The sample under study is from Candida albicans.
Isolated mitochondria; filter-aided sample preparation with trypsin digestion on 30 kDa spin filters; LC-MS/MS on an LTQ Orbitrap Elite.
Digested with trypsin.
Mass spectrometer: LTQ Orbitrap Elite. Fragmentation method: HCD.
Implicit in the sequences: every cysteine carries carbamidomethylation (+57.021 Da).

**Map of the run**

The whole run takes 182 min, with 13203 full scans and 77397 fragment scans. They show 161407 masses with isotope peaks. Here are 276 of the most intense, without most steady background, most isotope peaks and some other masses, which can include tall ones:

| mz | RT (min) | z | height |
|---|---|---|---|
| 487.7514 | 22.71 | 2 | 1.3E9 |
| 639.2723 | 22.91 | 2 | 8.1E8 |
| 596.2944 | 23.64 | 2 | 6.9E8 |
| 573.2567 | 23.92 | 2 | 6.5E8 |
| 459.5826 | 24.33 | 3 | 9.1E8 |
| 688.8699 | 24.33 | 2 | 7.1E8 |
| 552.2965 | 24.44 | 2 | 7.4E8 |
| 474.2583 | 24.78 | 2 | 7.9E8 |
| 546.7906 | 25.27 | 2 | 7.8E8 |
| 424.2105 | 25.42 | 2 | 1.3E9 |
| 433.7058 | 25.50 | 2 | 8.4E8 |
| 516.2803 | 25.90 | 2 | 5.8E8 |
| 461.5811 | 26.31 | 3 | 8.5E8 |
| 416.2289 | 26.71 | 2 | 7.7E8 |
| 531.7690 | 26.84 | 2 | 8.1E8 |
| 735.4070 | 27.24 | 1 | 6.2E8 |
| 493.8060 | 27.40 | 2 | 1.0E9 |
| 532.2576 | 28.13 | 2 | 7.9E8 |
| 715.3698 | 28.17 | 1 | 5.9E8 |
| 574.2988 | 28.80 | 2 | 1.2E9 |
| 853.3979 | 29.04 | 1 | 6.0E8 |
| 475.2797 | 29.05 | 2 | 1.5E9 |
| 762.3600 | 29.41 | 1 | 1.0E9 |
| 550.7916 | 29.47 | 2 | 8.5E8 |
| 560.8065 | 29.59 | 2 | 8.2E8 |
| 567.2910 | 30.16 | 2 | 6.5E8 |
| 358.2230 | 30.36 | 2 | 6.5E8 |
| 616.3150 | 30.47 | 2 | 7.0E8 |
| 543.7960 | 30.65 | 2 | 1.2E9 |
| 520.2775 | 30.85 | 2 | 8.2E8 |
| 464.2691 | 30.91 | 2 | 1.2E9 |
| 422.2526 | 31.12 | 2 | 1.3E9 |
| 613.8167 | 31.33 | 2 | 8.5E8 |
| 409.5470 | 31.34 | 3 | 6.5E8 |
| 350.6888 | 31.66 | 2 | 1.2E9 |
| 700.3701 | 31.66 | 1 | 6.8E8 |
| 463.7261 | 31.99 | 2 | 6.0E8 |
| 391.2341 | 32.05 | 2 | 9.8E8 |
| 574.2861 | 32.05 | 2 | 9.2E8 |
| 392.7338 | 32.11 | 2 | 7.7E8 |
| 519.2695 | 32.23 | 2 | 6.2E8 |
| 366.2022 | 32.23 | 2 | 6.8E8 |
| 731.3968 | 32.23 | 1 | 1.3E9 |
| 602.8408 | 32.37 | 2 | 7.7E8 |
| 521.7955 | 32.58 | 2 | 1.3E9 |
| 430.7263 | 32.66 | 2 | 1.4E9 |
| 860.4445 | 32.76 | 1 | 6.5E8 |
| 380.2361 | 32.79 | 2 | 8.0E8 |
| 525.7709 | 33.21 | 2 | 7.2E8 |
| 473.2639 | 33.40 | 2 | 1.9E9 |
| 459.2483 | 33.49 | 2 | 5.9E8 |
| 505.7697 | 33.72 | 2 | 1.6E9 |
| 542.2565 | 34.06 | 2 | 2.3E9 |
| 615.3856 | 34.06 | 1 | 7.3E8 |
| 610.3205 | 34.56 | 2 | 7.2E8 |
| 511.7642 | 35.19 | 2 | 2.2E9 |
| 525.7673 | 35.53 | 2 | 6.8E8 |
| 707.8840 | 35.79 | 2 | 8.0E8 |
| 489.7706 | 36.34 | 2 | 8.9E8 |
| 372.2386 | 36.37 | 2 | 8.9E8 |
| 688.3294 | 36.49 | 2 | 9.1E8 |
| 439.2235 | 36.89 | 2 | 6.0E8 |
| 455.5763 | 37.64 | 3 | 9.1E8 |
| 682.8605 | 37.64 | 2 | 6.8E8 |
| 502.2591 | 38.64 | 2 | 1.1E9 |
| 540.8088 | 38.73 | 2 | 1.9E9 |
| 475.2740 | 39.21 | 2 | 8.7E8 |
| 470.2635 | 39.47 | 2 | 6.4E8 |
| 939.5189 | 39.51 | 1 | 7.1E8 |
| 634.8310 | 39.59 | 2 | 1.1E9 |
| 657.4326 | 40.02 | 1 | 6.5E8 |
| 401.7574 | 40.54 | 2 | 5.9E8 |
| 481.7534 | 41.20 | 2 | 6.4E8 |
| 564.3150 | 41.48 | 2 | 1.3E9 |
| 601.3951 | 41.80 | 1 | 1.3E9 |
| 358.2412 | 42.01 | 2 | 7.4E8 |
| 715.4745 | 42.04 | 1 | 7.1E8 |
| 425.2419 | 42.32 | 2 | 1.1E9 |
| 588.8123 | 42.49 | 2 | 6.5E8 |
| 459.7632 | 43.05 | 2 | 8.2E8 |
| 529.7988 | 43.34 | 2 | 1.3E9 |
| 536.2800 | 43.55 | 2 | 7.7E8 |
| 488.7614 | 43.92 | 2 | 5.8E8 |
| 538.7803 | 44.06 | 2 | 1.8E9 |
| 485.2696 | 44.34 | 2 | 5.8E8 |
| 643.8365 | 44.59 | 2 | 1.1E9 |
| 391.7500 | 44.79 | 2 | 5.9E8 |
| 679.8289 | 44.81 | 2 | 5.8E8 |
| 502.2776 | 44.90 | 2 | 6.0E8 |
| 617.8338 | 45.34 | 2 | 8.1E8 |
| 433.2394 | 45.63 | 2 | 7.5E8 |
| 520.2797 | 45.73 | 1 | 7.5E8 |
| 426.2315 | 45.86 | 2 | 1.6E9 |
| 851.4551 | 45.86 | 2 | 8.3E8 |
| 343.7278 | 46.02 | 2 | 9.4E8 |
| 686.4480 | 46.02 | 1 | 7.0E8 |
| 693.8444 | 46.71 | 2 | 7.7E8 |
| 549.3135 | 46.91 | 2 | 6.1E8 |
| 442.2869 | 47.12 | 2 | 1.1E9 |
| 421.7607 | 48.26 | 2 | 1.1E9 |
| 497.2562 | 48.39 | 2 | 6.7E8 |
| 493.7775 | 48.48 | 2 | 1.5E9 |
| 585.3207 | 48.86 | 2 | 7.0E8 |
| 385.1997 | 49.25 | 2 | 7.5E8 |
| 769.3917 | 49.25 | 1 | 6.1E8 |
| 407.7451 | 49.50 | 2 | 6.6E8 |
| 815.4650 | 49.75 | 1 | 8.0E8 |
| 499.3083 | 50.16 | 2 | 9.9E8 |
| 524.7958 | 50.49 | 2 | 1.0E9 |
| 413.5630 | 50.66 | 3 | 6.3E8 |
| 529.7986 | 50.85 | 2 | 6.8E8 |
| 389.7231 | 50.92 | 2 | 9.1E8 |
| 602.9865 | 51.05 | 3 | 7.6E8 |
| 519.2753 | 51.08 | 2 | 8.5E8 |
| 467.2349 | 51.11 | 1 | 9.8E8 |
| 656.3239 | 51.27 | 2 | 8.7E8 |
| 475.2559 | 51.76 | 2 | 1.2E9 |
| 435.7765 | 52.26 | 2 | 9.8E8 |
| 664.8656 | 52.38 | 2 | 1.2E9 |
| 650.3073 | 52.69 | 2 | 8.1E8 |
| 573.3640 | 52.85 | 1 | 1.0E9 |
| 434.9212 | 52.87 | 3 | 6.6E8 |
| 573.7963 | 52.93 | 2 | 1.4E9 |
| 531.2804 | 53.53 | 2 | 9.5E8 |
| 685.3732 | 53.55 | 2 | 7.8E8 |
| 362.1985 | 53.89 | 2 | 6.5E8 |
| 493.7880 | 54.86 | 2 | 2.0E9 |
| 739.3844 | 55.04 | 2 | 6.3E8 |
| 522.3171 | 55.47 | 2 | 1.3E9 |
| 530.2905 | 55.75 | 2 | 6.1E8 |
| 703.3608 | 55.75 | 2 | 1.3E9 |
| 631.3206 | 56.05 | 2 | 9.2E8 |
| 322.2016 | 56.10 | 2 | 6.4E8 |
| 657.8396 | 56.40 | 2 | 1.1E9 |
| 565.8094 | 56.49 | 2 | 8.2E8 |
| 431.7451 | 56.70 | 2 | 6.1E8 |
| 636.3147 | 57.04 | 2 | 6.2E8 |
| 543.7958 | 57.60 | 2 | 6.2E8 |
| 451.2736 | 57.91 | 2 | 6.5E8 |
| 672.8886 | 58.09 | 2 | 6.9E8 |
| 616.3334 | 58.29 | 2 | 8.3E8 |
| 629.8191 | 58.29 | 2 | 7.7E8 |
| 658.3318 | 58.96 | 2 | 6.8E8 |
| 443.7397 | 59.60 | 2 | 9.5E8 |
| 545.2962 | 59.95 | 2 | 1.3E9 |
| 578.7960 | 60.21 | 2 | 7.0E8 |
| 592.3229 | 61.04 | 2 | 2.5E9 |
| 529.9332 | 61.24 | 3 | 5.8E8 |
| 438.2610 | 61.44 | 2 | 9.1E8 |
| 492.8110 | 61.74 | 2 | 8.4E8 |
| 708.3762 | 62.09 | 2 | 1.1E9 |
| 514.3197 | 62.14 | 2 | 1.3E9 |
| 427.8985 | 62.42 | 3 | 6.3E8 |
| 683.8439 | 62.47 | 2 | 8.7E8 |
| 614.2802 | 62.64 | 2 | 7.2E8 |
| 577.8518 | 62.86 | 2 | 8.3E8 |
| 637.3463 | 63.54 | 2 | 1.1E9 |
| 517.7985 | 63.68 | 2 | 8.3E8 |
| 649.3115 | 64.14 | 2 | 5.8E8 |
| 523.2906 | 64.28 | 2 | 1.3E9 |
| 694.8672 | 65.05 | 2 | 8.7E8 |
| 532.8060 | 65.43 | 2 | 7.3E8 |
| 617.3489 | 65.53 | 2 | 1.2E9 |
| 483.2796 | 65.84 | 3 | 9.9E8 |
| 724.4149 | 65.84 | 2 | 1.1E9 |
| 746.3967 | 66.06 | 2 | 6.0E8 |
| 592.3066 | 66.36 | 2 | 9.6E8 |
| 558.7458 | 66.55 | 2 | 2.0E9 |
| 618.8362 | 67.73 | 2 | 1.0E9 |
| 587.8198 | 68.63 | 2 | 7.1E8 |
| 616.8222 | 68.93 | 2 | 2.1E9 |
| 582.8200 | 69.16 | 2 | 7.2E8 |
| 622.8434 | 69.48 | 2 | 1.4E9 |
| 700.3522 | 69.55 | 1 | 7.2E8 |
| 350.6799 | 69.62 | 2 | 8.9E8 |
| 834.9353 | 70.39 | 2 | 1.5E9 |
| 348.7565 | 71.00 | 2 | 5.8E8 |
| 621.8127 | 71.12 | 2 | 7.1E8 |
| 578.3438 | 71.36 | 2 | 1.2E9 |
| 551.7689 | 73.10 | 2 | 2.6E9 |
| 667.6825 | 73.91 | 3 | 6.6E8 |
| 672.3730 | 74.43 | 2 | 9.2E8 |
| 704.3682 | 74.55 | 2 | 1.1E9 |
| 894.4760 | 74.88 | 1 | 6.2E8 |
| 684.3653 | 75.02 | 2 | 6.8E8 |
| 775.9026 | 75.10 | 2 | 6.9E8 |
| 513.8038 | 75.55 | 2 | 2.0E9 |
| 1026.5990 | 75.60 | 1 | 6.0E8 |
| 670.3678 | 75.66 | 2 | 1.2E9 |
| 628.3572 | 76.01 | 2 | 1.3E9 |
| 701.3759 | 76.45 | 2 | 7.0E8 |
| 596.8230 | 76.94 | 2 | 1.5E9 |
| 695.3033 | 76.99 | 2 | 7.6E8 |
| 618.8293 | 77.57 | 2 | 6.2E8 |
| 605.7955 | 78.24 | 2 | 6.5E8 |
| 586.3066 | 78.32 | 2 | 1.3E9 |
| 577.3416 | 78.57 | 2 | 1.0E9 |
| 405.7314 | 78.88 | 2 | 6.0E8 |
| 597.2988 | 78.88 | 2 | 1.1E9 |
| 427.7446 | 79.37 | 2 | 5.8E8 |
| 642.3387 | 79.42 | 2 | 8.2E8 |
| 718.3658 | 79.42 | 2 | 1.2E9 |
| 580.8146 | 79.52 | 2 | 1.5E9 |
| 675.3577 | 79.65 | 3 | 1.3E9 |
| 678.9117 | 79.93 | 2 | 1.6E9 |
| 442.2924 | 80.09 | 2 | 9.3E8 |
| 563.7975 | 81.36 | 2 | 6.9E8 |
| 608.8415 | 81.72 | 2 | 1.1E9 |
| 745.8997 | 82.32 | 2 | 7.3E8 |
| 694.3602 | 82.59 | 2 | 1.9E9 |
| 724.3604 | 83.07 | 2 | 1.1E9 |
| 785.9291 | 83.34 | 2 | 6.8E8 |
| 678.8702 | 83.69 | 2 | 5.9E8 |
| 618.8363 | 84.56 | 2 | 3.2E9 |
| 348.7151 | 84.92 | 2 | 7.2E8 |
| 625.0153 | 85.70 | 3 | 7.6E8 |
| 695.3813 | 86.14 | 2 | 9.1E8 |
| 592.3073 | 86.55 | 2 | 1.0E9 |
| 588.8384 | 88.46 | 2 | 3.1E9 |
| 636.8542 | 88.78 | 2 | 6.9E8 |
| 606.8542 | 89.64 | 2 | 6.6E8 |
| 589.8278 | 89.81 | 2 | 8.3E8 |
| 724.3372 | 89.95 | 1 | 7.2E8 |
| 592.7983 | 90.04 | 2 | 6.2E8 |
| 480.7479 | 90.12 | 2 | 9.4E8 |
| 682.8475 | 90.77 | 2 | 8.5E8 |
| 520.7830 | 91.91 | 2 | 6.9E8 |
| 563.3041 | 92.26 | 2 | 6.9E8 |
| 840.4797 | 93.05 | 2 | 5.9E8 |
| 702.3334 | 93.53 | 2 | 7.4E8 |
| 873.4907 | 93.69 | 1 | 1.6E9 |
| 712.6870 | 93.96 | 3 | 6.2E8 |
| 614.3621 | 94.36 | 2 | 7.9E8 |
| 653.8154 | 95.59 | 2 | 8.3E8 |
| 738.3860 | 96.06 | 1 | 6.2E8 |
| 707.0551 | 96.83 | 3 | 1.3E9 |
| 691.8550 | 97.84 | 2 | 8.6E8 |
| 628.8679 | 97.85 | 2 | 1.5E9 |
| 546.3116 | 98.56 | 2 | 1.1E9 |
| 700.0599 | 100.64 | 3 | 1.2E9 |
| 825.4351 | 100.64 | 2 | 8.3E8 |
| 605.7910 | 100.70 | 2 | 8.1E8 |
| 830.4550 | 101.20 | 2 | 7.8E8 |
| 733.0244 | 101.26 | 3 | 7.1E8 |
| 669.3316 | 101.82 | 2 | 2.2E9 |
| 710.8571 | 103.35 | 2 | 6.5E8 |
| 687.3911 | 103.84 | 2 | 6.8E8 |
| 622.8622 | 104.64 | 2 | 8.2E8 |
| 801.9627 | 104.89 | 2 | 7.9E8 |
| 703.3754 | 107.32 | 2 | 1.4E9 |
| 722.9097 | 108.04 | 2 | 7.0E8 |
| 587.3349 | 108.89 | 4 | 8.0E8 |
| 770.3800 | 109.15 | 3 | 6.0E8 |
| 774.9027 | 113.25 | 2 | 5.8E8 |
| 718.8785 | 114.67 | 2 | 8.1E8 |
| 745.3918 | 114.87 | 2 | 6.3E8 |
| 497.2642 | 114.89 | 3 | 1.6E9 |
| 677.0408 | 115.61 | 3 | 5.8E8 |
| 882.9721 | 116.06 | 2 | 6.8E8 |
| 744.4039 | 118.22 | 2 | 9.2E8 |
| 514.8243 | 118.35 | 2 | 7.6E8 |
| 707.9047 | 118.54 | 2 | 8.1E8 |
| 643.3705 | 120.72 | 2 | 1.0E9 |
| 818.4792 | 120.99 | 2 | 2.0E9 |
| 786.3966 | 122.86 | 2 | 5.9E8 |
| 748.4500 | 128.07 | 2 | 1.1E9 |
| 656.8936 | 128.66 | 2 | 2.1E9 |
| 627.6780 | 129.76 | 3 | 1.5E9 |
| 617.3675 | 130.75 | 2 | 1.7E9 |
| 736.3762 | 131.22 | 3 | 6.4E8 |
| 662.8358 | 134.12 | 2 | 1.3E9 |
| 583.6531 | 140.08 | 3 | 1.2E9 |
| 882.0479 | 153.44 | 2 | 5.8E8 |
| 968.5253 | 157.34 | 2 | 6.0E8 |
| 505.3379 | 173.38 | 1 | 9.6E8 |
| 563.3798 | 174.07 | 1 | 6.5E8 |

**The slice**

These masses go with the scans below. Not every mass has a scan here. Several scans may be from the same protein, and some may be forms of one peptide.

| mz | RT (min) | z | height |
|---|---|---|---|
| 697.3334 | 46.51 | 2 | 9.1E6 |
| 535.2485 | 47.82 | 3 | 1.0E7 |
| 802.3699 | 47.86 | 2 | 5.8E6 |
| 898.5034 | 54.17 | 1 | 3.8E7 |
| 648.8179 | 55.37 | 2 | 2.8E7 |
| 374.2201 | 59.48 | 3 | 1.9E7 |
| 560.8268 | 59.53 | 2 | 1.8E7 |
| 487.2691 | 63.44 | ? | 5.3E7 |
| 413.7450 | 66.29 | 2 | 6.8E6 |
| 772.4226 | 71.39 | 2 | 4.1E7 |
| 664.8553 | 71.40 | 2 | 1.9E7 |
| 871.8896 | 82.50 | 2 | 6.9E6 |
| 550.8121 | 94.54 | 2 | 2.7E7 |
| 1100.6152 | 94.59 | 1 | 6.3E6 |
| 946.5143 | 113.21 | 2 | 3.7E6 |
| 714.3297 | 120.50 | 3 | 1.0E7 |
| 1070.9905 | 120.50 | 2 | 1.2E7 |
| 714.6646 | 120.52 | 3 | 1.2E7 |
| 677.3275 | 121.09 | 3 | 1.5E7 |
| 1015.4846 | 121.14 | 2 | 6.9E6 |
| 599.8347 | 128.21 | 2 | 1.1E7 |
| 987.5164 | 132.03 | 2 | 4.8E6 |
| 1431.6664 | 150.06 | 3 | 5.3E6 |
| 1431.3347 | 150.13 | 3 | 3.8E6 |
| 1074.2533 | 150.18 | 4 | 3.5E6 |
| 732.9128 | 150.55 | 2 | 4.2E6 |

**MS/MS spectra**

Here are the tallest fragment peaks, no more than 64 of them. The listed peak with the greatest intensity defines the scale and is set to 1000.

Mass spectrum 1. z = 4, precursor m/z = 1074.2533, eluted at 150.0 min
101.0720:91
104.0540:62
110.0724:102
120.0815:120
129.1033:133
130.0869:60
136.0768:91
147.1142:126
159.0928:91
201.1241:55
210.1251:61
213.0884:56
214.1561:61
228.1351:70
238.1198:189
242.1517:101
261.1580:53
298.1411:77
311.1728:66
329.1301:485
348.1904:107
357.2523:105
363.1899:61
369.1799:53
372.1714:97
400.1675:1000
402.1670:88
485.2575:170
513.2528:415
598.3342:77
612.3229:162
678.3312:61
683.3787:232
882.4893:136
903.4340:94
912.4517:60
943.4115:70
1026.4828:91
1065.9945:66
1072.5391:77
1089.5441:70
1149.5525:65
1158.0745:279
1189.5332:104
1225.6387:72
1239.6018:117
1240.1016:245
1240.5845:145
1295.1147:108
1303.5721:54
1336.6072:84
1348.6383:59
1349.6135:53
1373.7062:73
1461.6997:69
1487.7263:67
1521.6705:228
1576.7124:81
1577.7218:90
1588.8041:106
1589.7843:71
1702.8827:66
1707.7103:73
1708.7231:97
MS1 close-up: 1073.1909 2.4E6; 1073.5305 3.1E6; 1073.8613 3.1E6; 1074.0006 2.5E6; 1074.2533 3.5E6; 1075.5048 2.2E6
Sequences that fit:
1. KVEGLSNLSCMEIDPEAAMSDLQQQAQQYNNDPNDPLK picked at isotope +3 (0.35)
2. KVEGLSN[Deamidated]LSCMEIDPEAAMSDLQQQAQQYNNDPNDPLK picked at isotope +2 (0.20)
3. something unlisted (0.45)
Annotated peaks under the best match:
immonium Q: 101.0720
immonium M: 104.0540
y1-18: 129.1033
y1-17: 130.0869
immonium Y: 136.0768
y1: 147.1142
y3: 357.2523
y6: 683.3787
y8: 912.4517
y9: 1026.4828
y10: 1189.5332
b12: 1348.6383
y24-17^2: 1349.6135
b13: 1461.6997
b14: 1576.7124
b14 isotope: 1577.7218

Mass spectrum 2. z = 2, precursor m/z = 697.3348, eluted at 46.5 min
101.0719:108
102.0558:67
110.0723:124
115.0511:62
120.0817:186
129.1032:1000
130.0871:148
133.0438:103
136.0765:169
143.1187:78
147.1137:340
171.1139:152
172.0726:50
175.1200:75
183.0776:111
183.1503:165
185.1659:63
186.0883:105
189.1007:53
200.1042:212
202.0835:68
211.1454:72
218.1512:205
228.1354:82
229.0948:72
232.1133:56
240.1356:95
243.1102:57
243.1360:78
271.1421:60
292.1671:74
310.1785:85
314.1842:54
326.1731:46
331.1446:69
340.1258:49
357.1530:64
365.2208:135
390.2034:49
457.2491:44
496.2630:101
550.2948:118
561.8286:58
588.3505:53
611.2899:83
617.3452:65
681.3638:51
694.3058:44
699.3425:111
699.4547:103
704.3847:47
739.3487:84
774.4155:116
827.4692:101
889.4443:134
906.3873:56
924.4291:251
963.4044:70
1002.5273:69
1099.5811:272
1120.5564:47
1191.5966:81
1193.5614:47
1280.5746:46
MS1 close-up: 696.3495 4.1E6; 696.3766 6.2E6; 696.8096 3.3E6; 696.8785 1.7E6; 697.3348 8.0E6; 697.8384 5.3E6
Sequences that fit:
1. LGGGGQGQQDMFAK (0.99)
Annotated peaks:
immonium Q: 101.0719
immonium F: 120.0817
y1-18: 129.1032
y1-17: 130.0871
a2: 143.1187
y1: 147.1137
b2: 171.1139
int. GGG: 172.0726
y2: 218.1512
b3: 228.1354
int. GGGG: 229.0948
int. GGQ: 243.1102
y3: 365.2208
y4: 496.2630
y5: 611.2899
y6: 739.3487
y8: 924.4291
y13: 1280.5746

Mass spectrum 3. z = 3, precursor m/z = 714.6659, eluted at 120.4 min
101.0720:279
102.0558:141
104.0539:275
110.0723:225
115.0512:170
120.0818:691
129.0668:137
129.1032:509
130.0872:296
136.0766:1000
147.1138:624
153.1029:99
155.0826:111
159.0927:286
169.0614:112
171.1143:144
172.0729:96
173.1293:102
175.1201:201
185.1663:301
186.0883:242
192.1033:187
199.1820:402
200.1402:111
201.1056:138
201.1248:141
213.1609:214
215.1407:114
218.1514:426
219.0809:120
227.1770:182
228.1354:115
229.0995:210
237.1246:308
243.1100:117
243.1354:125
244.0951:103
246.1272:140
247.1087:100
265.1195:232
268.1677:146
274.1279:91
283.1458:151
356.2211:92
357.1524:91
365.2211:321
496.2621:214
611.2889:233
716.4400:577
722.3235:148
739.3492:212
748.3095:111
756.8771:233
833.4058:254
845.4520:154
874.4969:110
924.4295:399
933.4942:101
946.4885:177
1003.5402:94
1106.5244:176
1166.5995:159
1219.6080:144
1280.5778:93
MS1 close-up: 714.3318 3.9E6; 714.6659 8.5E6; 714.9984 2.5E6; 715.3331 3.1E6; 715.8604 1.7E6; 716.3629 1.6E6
Sequences that fit:
1. LGPMMSMLGGGGQGQQDMFAK picked at isotope +1 (0.99)
Annotated peaks:
immonium Q: 101.0720
immonium M: 104.0539
immonium F: 120.0818
y1-18: 129.1032
y1-17: 130.0872
y1: 147.1138
b2-18: 153.1029
b2: 171.1143
int. GGG: 172.0729
y2-18: 200.1402
y2-17: 201.1248
y2: 218.1514
int. LGG: 228.1354
int. GGQ: 243.1100
b3: 268.1677
y3: 365.2211
y4: 496.2621
y5: 611.2889
y6-17: 722.3235
y6: 739.3492
y8: 924.4295
y13: 1280.5778

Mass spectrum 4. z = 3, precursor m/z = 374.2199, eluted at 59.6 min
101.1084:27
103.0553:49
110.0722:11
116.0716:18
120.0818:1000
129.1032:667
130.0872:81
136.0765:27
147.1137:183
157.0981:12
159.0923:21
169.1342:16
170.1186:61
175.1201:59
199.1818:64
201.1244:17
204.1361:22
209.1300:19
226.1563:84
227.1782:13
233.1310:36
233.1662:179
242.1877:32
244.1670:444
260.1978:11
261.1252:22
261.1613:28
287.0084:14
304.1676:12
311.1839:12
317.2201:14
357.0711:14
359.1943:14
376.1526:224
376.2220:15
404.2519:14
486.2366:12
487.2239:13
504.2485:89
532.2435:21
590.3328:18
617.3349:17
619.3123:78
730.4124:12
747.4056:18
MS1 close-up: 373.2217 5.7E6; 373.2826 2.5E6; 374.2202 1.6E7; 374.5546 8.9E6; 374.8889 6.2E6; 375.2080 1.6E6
Sequences that fit:
1. FLIKPYDPK (0.99)
Annotated peaks:
immonium K: 101.1084
immonium F: 120.0818
y1-18: 129.1032
y1-17: 130.0872
immonium Y: 136.0765
y1: 147.1137
int. LI-28: 199.1818
y2-18: 226.1563
int. LI: 227.1782
int. PY-28: 233.1310
a2: 233.1662
int. IK: 242.1877
y2: 244.1670
int. PY: 261.1252
b2: 261.1613
y3: 359.1943
int. PYD: 376.1526
y4-18: 504.2485
y5: 619.3123
y6: 747.4056

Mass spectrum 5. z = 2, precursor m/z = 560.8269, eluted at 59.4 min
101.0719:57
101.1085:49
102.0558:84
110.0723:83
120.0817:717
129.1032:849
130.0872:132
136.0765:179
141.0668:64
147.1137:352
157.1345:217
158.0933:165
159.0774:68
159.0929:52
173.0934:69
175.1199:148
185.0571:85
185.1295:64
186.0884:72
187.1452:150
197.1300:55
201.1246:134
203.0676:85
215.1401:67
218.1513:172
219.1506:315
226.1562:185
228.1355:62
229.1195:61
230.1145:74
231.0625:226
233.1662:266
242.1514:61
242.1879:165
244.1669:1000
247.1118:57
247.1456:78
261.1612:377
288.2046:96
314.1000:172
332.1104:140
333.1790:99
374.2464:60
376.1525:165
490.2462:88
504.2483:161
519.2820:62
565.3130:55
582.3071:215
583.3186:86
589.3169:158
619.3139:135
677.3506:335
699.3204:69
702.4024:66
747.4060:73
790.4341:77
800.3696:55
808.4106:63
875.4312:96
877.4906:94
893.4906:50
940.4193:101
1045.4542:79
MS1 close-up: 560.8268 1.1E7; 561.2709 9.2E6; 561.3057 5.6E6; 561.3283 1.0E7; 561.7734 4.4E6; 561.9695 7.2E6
The same neutral mass as scan 4, in a different charge state and at about the same time. The peaks in common include that scan's b2, y1, y2, y5 and y6.
Sequences that fit:
1. FLIKPYDPK (0.99)
Annotated peaks:
immonium K: 101.1085
immonium F: 120.0817
y1-18: 129.1032
y1-17: 130.0872
immonium Y: 136.0765
y1: 147.1137
y2-18: 226.1562
a2: 233.1662
y2: 244.1669
b2: 261.1612
b3: 374.2464
int. PYD: 376.1525
y4-18: 504.2483
y5: 619.3139
y6: 747.4060
b7: 877.4906
Another precursor seems to contribute: DDTISASVDAK, charge 2, m/z 561.27; its peaks: y2 218.1513, b2 231.0625, b3 332.1104, y3 333.1790, y5 519.2820, y7 677.3506, y8 790.4341

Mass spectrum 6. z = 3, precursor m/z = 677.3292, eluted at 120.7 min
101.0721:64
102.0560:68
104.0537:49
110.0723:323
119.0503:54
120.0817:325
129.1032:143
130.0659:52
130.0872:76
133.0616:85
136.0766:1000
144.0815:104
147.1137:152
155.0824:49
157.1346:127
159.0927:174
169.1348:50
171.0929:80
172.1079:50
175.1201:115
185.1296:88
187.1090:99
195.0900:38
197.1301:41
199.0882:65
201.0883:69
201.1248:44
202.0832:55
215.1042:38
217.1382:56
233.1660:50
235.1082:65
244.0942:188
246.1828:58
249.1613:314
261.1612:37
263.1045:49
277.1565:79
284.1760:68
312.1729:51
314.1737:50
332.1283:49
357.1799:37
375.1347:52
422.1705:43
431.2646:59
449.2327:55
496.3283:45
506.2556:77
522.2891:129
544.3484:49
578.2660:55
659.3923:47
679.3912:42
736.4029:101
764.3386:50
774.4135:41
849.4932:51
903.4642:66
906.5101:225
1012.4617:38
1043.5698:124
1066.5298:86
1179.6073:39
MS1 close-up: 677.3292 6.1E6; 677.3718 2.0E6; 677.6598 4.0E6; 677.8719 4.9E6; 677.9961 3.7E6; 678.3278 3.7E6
Sequences that fit:
1. YLDQMAELYEDYHLVK (0.99)
Annotated peaks:
immonium Q: 101.0721
immonium E: 102.0560
immonium M: 104.0537
immonium H: 110.0723
y1-18: 129.1032
y1-17: 130.0872
immonium Y: 136.0766
y1: 147.1137
y2: 246.1828
a2: 249.1613
b2: 277.1565
int. AEL: 314.1737
int. MAE: 332.1283
int. LDQ: 357.1799
int. DQM: 375.1347
y4: 496.3283
y5: 659.3923
y6: 774.4135
y7: 903.4642
y8: 1066.5298
y9: 1179.6073

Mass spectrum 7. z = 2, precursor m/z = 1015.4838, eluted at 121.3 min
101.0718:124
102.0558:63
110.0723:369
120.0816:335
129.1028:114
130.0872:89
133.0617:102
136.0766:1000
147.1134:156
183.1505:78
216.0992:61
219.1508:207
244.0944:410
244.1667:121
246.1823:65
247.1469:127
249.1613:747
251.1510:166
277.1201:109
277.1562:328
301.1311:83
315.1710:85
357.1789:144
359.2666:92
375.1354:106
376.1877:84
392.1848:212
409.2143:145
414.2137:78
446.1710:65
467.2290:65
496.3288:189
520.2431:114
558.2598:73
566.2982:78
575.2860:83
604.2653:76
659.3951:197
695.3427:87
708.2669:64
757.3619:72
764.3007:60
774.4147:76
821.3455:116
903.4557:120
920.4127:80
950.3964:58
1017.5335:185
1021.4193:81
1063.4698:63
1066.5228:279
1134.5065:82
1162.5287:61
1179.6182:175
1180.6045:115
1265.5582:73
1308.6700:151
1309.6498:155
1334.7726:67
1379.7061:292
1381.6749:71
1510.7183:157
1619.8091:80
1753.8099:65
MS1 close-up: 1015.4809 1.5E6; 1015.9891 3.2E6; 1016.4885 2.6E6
Same neutral mass as scan 6, at another charge. Recurring here: that scan's y1, y2, y4, y5, y6, y7, y8 and y9.
Sequences that fit:
1. YLDQMAELYEDYHLVK (0.99)
Annotated peaks:
immonium Q: 101.0718
immonium E: 102.0558
immonium H: 110.0723
y1-18: 129.1028
y1-17: 130.0872
immonium Y: 136.0766
y1: 147.1134
int. DQ-28: 216.0992
int. DQ: 244.0944
y2: 246.1823
a2: 249.1613
int. HL: 251.1510
b2: 277.1562
int. YH: 301.1311
int. LDQ: 357.1789
y3: 359.2666
int. DQM: 375.1354
b3: 392.1848
int. YHL: 414.2137
int. DQMA: 446.1710
y4: 496.3288
b4: 520.2431
y5: 659.3951
y6: 774.4147
y7: 903.4557
y8: 1066.5228
y9: 1179.6182
y10: 1308.6700
y11: 1379.7061
y12: 1510.7183
y14: 1753.8099

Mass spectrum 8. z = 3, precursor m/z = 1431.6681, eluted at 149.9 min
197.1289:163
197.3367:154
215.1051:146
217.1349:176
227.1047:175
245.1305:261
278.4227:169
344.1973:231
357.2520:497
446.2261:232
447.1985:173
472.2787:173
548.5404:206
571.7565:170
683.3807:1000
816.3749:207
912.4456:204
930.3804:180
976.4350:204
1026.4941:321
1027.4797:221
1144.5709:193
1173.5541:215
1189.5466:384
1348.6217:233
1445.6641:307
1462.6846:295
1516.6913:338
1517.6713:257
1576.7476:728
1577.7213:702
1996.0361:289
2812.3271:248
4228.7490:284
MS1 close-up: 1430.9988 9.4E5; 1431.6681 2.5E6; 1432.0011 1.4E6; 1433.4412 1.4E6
Sequences that fit:
1. KVEGLSNLSCMEIDPEAAMSDLQQQAQQYNNDPNDPLK picked at isotope +2 (0.85)
2. something unlisted (0.15)
Annotated peaks:
int. PE: 227.1047
y3: 357.2520
y4: 472.2787
y6: 683.3807
y8: 912.4456
y9: 1026.4941
y10: 1189.5466
b12: 1348.6217
y12: 1445.6641
y13: 1516.6913
b14: 1576.7476

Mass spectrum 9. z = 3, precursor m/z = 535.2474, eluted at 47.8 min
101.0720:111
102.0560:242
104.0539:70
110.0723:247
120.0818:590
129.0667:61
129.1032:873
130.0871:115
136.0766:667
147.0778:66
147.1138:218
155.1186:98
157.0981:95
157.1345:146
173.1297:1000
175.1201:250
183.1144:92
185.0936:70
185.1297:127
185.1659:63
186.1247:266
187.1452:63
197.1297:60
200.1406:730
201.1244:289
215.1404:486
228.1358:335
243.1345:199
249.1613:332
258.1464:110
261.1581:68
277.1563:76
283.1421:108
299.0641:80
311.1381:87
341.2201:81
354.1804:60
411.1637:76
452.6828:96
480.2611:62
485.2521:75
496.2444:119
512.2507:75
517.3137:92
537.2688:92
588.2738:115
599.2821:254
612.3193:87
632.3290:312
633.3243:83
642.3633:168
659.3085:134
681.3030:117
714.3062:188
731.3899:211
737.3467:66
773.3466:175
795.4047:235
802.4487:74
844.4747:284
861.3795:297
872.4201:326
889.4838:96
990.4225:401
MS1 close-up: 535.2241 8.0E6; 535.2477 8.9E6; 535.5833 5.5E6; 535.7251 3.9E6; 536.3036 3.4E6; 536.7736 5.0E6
Sequences that fit:
1. LEADGKEFDSSYSR (0.99)
Annotated peaks:
immonium E: 102.0560
immonium F: 120.0818
immonium Y: 136.0766
y1: 175.1201
a2: 215.1404
b2: 243.1345
y4: 512.2507
y10^2: 588.2738
y5: 599.2821
y12^2: 681.3030
y6: 714.3062
y7: 861.3795
b8-18: 872.4201
y8: 990.4225

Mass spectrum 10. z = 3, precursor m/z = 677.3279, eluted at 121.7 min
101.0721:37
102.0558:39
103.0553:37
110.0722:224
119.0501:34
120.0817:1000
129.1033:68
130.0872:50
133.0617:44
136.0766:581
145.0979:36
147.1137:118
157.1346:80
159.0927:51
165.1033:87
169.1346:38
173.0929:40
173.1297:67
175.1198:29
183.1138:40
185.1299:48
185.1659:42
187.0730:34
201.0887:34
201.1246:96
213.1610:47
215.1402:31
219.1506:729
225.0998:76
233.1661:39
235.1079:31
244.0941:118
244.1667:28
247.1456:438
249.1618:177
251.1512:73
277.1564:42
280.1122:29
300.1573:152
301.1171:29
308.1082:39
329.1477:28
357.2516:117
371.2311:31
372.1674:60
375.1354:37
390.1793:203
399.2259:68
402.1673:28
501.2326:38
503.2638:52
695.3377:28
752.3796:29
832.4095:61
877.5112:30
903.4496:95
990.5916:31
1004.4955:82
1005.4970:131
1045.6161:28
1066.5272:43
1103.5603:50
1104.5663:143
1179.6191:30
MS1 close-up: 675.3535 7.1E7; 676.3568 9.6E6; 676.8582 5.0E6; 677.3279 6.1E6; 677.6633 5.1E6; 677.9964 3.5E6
The same precursor as scan 6. The peaks in common include that scan's b2, y1, y8 and y9.
Sequences that fit:
1. YLDQMAELYEDYHLVK (0.90)
Annotated peaks:
immonium Q: 101.0721
immonium E: 102.0558
immonium H: 110.0722
y1-18: 129.1033
y1-17: 130.0872
immonium Y: 136.0766
y1: 147.1137
a2: 249.1618
b2: 277.1564
int. DQM: 375.1354
y8: 1066.5272
y9: 1179.6191

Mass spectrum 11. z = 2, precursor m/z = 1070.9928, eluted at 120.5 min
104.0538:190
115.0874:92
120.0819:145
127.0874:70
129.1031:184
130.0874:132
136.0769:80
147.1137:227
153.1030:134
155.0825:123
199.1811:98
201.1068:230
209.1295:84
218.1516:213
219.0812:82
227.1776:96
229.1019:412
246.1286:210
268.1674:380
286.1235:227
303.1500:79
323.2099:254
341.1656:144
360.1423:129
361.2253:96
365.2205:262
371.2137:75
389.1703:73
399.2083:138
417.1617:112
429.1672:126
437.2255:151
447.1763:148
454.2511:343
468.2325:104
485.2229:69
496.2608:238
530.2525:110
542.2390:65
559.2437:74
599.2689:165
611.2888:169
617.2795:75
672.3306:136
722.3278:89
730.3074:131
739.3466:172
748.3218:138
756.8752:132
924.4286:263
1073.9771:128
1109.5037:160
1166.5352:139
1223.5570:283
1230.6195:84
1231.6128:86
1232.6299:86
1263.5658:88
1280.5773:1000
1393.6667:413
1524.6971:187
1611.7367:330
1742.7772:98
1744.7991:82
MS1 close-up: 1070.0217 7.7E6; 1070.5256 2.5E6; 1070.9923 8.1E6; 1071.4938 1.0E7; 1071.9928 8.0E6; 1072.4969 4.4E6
Against scan 2, this peptide measures about 747.32 Da heavier. Shared peaks include scan 2's y1, y2, y3, y4, y5, y6, y8 and y13.
Sequences that fit:
1. LGPMMSMLGGGGQGQQDMFAK (0.99)
Annotated peaks:
immonium M: 104.0538
immonium F: 120.0819
int. GP-28: 127.0874
y1-18: 129.1031
y1-17: 130.0874
y1: 147.1137
b2-18: 153.1030
int. GP: 155.0825
int. PM-28: 201.1068
y2: 218.1516
int. MS: 219.0812
int. PM: 229.1019
b3: 268.1674
int. GPM: 286.1235
int. PMM: 360.1423
y3: 365.2205
a4: 371.2137
b4: 399.2083
int. GPMM: 417.1617
int. PMMS: 447.1763
y4: 496.2608
b5: 530.2525
b6-18: 599.2689
y5: 611.2888
b6: 617.2795
y6-17: 722.3278
b7-18: 730.3074
y6: 739.3466
b7: 748.3218
y8: 924.4286
y10: 1109.5037
y11: 1166.5352
y12: 1223.5570
y13: 1280.5773
y14: 1393.6667
y15: 1524.6971
y16: 1611.7367
y17: 1742.7772

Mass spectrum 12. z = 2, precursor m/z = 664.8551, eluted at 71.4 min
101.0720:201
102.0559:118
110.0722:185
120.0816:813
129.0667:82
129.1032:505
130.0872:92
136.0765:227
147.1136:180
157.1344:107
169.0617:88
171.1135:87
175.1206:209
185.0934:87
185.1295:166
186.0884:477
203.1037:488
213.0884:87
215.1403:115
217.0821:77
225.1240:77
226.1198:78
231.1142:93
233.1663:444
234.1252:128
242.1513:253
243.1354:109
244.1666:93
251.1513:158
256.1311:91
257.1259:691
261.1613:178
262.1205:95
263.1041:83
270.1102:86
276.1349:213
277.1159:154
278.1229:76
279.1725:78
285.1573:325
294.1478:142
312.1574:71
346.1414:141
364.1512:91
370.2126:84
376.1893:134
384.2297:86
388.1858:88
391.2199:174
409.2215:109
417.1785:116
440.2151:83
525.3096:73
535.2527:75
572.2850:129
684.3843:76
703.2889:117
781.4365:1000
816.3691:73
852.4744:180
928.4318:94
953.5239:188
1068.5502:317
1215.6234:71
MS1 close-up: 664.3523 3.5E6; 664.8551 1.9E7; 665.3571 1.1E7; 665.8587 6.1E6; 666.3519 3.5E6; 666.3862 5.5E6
Sequences that fit:
1. IFDTAPTGHTLR (0.99)
Annotated peaks:
immonium H: 110.0722
immonium F: 120.0816
y1: 175.1206
a2: 233.1663
int. PTG: 256.1311
b2: 261.1613
int. FDT-18: 346.1414
int. FDT: 364.1512
b3: 376.1893
y7^2: 391.2199
int. GHTL: 409.2215
y6: 684.3843
y7: 781.4365
y8: 852.4744
y9: 953.5239
y10: 1068.5502
y11: 1215.6234

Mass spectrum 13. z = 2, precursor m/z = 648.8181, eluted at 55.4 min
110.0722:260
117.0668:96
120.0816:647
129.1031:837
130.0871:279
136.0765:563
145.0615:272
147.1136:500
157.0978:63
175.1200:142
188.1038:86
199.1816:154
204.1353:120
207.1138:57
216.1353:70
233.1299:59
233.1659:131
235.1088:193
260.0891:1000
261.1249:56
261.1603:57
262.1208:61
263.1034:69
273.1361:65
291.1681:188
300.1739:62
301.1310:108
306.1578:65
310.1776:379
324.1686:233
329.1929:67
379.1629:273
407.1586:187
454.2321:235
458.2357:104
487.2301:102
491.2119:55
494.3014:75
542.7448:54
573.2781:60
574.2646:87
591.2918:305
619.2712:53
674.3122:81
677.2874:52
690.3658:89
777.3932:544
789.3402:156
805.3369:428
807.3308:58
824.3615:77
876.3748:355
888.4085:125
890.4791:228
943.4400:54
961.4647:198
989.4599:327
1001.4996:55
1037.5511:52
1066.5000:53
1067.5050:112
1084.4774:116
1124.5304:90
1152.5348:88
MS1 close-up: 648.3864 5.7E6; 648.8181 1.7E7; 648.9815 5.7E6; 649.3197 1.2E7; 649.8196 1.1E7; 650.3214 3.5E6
Sequences that fit:
1. SGDFISVHYSGK (0.99)
Annotated peaks:
immonium H: 110.0722
a2: 117.0668
immonium F: 120.0816
y1-18: 129.1031
y1-17: 130.0871
immonium Y: 136.0765
b2: 145.0615
y1: 147.1136
y2: 204.1353
int. FI-28: 233.1659
int. DF-28: 235.1088
b3: 260.0891
int. FI: 261.1603
int. DF: 263.1034
int. HY-28: 273.1361
y3: 291.1681
int. HY: 301.1310
int. SVH-18: 306.1578
int. SVH: 324.1686
a4: 379.1629
b4: 407.1586
y4: 454.2321
int. SVHY: 487.2301
y5-18: 573.2781
y5-17: 574.2646
y5: 591.2918
y6: 690.3658
y7: 777.3932
y8: 890.4791
y9: 1037.5511

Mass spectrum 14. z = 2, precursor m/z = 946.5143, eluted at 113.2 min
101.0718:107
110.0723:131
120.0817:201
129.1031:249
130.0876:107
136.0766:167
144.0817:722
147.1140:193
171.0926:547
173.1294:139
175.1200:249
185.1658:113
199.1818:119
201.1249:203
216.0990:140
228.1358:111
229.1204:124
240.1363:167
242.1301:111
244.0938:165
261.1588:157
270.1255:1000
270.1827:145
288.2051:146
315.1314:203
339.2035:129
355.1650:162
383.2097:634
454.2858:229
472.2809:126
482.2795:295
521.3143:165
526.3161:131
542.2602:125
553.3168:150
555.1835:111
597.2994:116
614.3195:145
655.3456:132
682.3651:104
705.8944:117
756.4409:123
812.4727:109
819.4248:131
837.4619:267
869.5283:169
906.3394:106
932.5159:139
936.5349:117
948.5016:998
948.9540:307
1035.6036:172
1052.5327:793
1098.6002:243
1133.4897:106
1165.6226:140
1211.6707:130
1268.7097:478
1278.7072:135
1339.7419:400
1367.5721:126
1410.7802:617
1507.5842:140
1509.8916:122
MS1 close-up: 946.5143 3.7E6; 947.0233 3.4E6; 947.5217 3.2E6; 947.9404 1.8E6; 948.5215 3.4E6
Sequences that fit:
1. LDATNVLIPYGETIGTSK (0.90)
Annotated peaks:
y1-18: 129.1031
y1-17: 130.0876
immonium Y: 136.0766
y1: 147.1140
a2: 201.1249
b2: 229.1204
b6: 614.3195
y10: 1052.5327
y11: 1165.6226
y12: 1278.7072

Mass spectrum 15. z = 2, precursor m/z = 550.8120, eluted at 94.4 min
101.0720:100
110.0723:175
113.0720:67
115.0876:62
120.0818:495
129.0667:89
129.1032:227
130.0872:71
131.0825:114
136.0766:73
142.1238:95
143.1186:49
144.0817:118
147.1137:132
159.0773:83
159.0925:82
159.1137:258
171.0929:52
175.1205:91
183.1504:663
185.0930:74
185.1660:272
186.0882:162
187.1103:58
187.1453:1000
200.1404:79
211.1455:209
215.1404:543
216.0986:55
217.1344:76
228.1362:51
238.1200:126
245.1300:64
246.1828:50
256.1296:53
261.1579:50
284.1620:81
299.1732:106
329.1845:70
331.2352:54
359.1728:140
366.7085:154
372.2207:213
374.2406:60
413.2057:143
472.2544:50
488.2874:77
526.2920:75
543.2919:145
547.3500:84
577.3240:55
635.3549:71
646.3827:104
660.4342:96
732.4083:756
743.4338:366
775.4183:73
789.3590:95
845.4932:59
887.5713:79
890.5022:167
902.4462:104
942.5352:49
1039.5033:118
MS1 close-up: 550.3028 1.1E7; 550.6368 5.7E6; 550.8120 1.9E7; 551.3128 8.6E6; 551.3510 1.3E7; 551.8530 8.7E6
Sequences that fit:
1. GTPLPFNLGGK (0.99)
Annotated peaks:
immonium F: 120.0818
y1-18: 129.1032
y1-17: 130.0872
a2: 131.0825
y1: 147.1137
b2: 159.0773
y2-17: 187.1103
a3: 228.1362
b3-18: 238.1200
b3: 256.1296
y3: 261.1579
int. PFN: 359.1728
y7^2: 366.7085
y4: 374.2406
y5: 488.2874
y6: 635.3549
y7: 732.4083
y8: 845.4932
y9: 942.5352
Another precursor seems to contribute: LVGQLVHLMDSPSPR, charge 3, m/z 550.30; its peaks: y1 175.1205, y5 543.2919, y7 789.3590, y8 902.4462, y9 1039.5033

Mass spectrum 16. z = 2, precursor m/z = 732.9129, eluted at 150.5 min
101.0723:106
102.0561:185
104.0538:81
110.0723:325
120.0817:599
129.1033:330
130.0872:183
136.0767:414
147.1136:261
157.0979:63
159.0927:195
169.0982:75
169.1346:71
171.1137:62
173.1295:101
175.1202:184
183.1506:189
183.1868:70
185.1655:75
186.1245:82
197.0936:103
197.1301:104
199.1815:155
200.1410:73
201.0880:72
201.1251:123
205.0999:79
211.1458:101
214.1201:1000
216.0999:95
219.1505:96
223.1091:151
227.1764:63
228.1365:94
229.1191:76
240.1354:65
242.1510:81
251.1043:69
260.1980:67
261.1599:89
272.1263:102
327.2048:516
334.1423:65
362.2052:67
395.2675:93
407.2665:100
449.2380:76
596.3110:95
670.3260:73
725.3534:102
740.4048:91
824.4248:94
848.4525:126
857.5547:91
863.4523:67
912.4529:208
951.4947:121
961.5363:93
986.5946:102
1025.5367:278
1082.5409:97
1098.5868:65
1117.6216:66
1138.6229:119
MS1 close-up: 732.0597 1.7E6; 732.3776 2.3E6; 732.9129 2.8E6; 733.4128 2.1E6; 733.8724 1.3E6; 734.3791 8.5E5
Sequences that fit:
1. VNLIIGDGFEFLK (0.99)
Annotated peaks:
immonium E: 102.0561
immonium F: 120.0817
y1-18: 129.1033
y1-17: 130.0872
y1: 147.1136
a2: 186.1245
b2-17: 197.0936
b2: 214.1201
y2: 260.1980
b3: 327.2048
int. GFE: 334.1423
y3: 407.2665
y6: 740.4048
y8: 912.4529
y9: 1025.5367
y10: 1138.6229

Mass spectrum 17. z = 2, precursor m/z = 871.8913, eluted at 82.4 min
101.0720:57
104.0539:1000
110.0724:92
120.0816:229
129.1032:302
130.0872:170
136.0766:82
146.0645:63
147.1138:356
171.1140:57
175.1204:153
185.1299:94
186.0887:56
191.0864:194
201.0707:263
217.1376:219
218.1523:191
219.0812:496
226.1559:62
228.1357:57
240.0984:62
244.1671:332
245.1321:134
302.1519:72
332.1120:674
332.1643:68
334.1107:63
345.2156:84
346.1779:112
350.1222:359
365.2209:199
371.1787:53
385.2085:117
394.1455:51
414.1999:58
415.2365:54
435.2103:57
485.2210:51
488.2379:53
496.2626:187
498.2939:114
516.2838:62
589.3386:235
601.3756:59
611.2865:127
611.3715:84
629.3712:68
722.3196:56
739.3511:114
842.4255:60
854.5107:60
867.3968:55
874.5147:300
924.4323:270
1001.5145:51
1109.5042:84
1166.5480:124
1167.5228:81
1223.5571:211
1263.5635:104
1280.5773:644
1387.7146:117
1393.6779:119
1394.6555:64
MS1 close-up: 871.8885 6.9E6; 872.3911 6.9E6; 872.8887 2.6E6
Relative to scan 2, this peptide measures about 349.11 Da heavier. Shared peaks include that scan's y1, y2, y3, y4, y5, y6, y8 and y13.
Sequences that fit:
1. MSMLGGGGQGQQDMFAK (0.99)
Annotated peaks:
immonium Q: 101.0720
immonium M: 104.0539
immonium F: 120.0816
y1-18: 129.1032
y1-17: 130.0872
y1: 147.1138
int. LG: 171.1140
int. GQ: 186.0887
a2: 191.0864
b2-18: 201.0707
int. ML-28: 217.1376
y2: 218.1523
b2: 219.0812
int. LGG: 228.1357
int. ML: 245.1321
b3-18: 332.1120
int. SML: 332.1643
b3: 350.1222
y3: 365.2209
int. DMF: 394.1455
y4: 496.2626
y5: 611.2865
y6-17: 722.3196
y6: 739.3511
y8: 924.4323
y10: 1109.5042
y12: 1223.5571
y13-17: 1263.5635
y13: 1280.5773
y14: 1393.6779

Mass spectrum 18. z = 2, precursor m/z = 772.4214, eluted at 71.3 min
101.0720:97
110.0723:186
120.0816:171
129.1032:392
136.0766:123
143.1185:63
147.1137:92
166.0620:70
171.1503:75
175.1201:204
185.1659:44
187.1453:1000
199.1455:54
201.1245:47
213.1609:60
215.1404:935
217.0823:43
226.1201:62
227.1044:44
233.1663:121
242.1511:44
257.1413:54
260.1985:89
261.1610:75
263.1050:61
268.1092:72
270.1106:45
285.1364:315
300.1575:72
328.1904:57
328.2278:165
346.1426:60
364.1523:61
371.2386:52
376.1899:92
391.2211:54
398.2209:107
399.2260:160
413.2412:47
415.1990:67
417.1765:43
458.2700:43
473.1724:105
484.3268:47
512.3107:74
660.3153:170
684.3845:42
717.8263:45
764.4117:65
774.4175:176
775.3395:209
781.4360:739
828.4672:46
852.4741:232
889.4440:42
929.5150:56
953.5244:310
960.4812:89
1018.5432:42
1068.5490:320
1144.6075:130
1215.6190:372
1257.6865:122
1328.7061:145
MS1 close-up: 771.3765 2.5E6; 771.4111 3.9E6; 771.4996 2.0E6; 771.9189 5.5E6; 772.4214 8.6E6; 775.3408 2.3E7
Sequences that fit:
1. TIIFDTAPTGHTLR picked at isotope +1 (0.99)
Annotated peaks:
immonium H: 110.0723
immonium F: 120.0816
y1: 175.1201
a2: 187.1453
b2: 215.1404
int. DT: 217.0823
int. IF-28: 233.1663
int. IF: 261.1610
int. FD: 263.1050
b3: 328.2278
int. FDT-18: 346.1426
int. FDT: 364.1523
y3-18: 371.2386
int. IFD: 376.1899
y7^2: 391.2211
y6: 684.3845
y7-17: 764.4117
y7: 781.4360
y8: 852.4741
y9: 953.5244
y10: 1068.5490
y11: 1215.6190
y12: 1328.7061

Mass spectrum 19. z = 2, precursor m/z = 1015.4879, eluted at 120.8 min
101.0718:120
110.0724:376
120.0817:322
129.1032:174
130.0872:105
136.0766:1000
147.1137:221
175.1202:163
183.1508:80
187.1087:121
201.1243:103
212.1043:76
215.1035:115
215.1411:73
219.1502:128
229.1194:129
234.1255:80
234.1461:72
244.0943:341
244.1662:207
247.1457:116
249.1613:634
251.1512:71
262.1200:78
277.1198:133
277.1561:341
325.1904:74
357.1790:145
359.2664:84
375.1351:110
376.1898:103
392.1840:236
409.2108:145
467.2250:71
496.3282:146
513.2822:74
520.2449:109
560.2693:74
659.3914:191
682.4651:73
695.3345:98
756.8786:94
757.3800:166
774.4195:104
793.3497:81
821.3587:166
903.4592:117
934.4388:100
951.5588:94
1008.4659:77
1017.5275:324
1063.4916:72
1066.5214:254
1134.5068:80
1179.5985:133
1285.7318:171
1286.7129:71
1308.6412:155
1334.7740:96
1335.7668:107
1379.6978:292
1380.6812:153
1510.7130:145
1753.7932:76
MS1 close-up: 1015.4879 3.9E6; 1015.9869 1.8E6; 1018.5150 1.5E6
Same neutral mass as scan 10, in a different charge state. Shared peaks include scan 10's b2, y1, y8 and y9.
Sequences that fit:
1. YLDQMAELYEDYHLVK (0.99)
Annotated peaks:
immonium Q: 101.0718
immonium H: 110.0724
y1-18: 129.1032
y1-17: 130.0872
immonium Y: 136.0766
y1: 147.1137
int. LD-28: 201.1243
int. LD: 229.1194
int. DQ: 244.0943
a2: 249.1613
int. HL: 251.1512
b2: 277.1561
int. LDQ: 357.1790
y3: 359.2664
int. DQM: 375.1351
b3: 392.1840
y4: 496.3282
int. YHLV: 513.2822
b4: 520.2449
y5: 659.3914
y6-17: 757.3800
y6: 774.4195
y7: 903.4592
y8: 1066.5214
y9: 1179.5985
y10: 1308.6412
y11: 1379.6978
y12: 1510.7130
y14: 1753.7932

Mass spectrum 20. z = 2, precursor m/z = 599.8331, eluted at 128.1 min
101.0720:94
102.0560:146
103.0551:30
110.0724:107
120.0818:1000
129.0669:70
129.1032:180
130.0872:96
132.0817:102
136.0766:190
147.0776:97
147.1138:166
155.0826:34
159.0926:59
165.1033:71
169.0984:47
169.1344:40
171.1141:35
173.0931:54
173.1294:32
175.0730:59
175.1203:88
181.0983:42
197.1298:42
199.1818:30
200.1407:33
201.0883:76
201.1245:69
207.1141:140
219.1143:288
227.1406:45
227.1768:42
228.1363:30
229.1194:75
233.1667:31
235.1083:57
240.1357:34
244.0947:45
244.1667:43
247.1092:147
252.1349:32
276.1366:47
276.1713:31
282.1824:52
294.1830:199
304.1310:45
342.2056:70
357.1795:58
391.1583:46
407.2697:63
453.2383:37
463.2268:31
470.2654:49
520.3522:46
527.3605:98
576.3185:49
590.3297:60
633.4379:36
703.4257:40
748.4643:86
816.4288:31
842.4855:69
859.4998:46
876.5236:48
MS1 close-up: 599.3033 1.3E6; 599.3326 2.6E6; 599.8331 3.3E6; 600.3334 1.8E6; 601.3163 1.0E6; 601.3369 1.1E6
Sequences that fit:
1. SSFQDILIFK picked at isotope +1 (0.99)
Annotated peaks:
immonium Q: 101.0720
immonium F: 120.0818
y1-18: 129.1032
y1-17: 130.0872
a2: 147.0776
y1: 147.1138
b2: 175.0730
y2-18: 276.1713
y2: 294.1830
b3-18: 304.1310
int. DIL: 342.2056
int. QDI: 357.1795
y3: 407.2697
int. QDIL: 470.2654
y4: 520.3522
prec-18^2: 590.3297
y5: 633.4379
y6: 748.4643
y7-17: 859.4998
y7: 876.5236

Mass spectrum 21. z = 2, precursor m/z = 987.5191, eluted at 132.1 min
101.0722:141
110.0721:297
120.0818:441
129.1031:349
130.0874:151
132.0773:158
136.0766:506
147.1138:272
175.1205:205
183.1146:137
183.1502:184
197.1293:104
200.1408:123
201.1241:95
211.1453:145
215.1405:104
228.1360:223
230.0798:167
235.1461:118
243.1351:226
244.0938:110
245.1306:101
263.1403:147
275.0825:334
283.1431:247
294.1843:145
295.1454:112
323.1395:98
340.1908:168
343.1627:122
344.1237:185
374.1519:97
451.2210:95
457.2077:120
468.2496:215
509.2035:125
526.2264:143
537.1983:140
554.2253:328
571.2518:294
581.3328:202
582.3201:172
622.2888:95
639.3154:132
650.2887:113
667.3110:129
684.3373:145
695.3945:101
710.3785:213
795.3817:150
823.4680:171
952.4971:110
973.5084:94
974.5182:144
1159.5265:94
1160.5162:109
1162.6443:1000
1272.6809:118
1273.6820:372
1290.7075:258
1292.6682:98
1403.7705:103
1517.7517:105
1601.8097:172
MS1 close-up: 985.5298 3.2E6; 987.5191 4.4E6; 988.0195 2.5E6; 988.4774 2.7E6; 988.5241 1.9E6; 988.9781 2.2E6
Sequences that fit:
1. LNDNNIQPIEIELSSFK (0.99)
Annotated peaks:
immonium Q: 101.0722
immonium F: 120.0818
y1-18: 129.1031
y1-17: 130.0874
y1: 147.1138
int. LS-18: 183.1146
int. PI-28: 183.1502
a2: 200.1408
int. LS: 201.1241
int. PI: 211.1453
int. IE-28: 215.1405
b2: 228.1360
int. ND: 230.0798
int. IE: 243.1351
y2: 294.1843
int. PIE: 340.1908
b3: 343.1627
int. NDN: 344.1237
y4-17: 451.2210
b4: 457.2077
y4: 468.2496
b5-17: 554.2253
b5: 571.2518
y5: 581.3328
int. PIEIE: 582.3201
b6-17: 667.3110
b6: 684.3373
y6: 710.3785
y7: 823.4680
y8: 952.4971
y10: 1162.6443
y11-17: 1273.6820
y11: 1290.7075

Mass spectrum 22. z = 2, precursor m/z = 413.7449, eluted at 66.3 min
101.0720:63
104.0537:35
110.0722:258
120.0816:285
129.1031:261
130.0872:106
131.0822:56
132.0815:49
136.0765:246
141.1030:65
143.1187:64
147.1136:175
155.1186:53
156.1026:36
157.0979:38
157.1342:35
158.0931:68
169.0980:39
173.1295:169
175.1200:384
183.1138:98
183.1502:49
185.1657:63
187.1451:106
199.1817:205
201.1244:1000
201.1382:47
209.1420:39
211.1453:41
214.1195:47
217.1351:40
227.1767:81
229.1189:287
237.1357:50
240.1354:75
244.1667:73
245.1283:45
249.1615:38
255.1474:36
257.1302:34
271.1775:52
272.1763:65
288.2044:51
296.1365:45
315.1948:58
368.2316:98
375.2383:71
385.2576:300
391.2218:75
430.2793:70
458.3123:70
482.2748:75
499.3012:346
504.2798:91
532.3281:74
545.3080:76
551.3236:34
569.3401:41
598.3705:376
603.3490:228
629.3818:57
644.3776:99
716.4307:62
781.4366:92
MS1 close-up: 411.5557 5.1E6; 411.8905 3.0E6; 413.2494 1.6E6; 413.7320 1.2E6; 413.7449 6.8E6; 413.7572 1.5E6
Sequences that fit:
1. DLVNPLR (0.90)
Annotated peaks:
y1-17: 158.0931
y1: 175.1200
int. PL-28: 183.1502
a2: 201.1244
int. PL: 211.1453
int. VN: 214.1195
b2: 229.1189
y2-17: 271.1775
y2: 288.2044
y3-17: 368.2316
y3: 385.2576
y4-17: 482.2748
y4: 499.3012
y5: 598.3705
Another precursor seems to contribute: VGSLVHVDAALR, charge 3, m/z 412.91; its peaks: b2 157.0979, y4 430.2793, y5 545.3080, y6 644.3776, y7 781.4366

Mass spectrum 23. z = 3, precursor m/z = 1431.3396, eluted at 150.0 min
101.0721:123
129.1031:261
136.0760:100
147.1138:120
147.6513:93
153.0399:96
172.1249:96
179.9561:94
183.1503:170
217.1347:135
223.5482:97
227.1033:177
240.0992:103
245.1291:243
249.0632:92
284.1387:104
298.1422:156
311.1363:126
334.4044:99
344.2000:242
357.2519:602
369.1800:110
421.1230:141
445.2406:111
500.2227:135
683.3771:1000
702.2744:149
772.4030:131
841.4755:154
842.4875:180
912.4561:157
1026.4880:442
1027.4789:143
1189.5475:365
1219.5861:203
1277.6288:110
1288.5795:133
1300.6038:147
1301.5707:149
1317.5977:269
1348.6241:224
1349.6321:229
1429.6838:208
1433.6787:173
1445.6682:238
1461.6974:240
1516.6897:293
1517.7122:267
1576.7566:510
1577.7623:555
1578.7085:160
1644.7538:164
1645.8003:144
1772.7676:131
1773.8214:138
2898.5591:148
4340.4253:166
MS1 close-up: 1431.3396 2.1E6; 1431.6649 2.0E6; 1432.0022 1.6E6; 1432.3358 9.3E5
Sequences that fit:
1. KVEGLSNLSCMEIDPEAAMSDLQQQAQQYNNDPNDPLK picked at isotope +1 (0.80)
2. KVEGLSNLSCMEIDPEAAMSDLQQ[Deamidated]QAQQYNNDPNDPLK (0.05)
Annotated peaks under the best match:
immonium Q: 101.0721
y1-18: 129.1031
immonium Y: 136.0760
y1: 147.1138
int. PE: 227.1033
int. PEA: 298.1422
y3: 357.2519
int. PEAA: 369.1800
int. CME: 421.1230
y6: 683.3771
b8: 841.4755
y8: 912.4561
y9: 1026.4880
y10: 1189.5475
b11: 1219.5861
y11-17: 1300.6038
y11: 1317.5977
b12: 1348.6241
y24-17^2: 1349.6321
y12: 1445.6682
b13: 1461.6974
y13: 1516.6897
b14: 1576.7566
b14 isotope: 1577.7623
y14: 1644.7538

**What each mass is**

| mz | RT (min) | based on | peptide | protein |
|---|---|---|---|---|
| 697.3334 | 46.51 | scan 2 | LGGGGQGQQDMFAK | GET3 |
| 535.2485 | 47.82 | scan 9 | LEADGKEFDSSYSR | peptidylprolyl isomerase (A0A1D8PFM9) |
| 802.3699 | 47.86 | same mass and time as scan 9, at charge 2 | LEADGKEFDSSYSR | peptidylprolyl isomerase (A0A1D8PFM9) |
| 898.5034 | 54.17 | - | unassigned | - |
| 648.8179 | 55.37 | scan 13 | SGDFISVHYSGK | peptidylprolyl isomerase (A0A1D8PFM9) |
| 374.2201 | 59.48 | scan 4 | FLIKPYDPK | GET3 |
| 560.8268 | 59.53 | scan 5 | FLIKPYDPK | GET3 |
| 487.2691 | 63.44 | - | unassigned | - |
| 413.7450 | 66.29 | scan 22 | DLVNPLR | Spermine synthase (Q5AL17) |
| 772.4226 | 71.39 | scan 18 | TIIFDTAPTGHTLR picked at isotope +1 | GET3 |
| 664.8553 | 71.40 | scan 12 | IFDTAPTGHTLR | GET3 |
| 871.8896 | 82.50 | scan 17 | MSMLGGGGQGQQDMFAK | GET3 |
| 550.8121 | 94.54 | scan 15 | GTPLPFNLGGK | peptidylprolyl isomerase (A0A1D8PFM9) |
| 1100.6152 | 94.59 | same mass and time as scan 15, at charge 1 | GTPLPFNLGGK | peptidylprolyl isomerase (A0A1D8PFM9) |
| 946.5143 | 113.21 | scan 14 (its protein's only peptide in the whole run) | LDATNVLIPYGETIGTSK | Dihydrofolate synthetase (A0A1D8PQV5) (rests on one peptide) |
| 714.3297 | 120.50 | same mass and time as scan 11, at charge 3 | LGPMMSMLGGGGQGQQDMFAK | GET3 |
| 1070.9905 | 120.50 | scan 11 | LGPMMSMLGGGGQGQQDMFAK | GET3 |
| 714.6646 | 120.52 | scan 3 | LGPMMSMLGGGGQGQQDMFAK picked at isotope +1 | GET3 |
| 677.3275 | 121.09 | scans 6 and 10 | YLDQMAELYEDYHLVK | GET3 |
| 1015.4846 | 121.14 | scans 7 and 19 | YLDQMAELYEDYHLVK | GET3 |
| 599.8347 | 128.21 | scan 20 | SSFQDILIFK picked at isotope +1 | Spermine synthase (Q5AL17) |
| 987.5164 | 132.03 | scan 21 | LNDNNIQPIEIELSSFK | Spermine synthase (Q5AL17) |
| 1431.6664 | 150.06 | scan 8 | KVEGLSNLSCMEIDPEAAMSDLQQQAQQYNNDPNDPLK picked at isotope +2 | GET3 |
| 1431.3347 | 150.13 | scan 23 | KVEGLSNLSCMEIDPEAAMSDLQQQAQQYNNDPNDPLK picked at isotope +1 (uncertain) | GET3 |
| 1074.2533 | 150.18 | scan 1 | KVEGLSNLSCMEIDPEAAMSDLQQQAQQYNNDPNDPLK picked at isotope +3 (only a guess) | GET3, if the peptide is right |
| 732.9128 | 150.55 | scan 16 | VNLIIGDGFEFLK | Spermine synthase (Q5AL17) |

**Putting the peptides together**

- Scans 2, 3, 4, 5, 6, 7, 8, 10, 11, 12, 17, 18, 19 and 23: 8 peptides of ATPase GET3 (GET3, P0CB54). These scans cover residues 76-113, 158-171, 193-213, 295-310 and 330-338 of its 350 residues. Scan 1 may belong here too.
- Scans 9, 13 and 15: 3 peptides of peptidylprolyl isomerase (CAALFM_C113260WA, A0A1D8PFM9). These scans cover residues 45-81 of its 151 residues.
- Scans 16, 20, 21 and 22: 4 peptides of Spermine synthase (CAALFM_C113330CA, Q5AL17). These scans cover residues 27-43, 84-93, 190-202 and 303-309 of its 344 residues.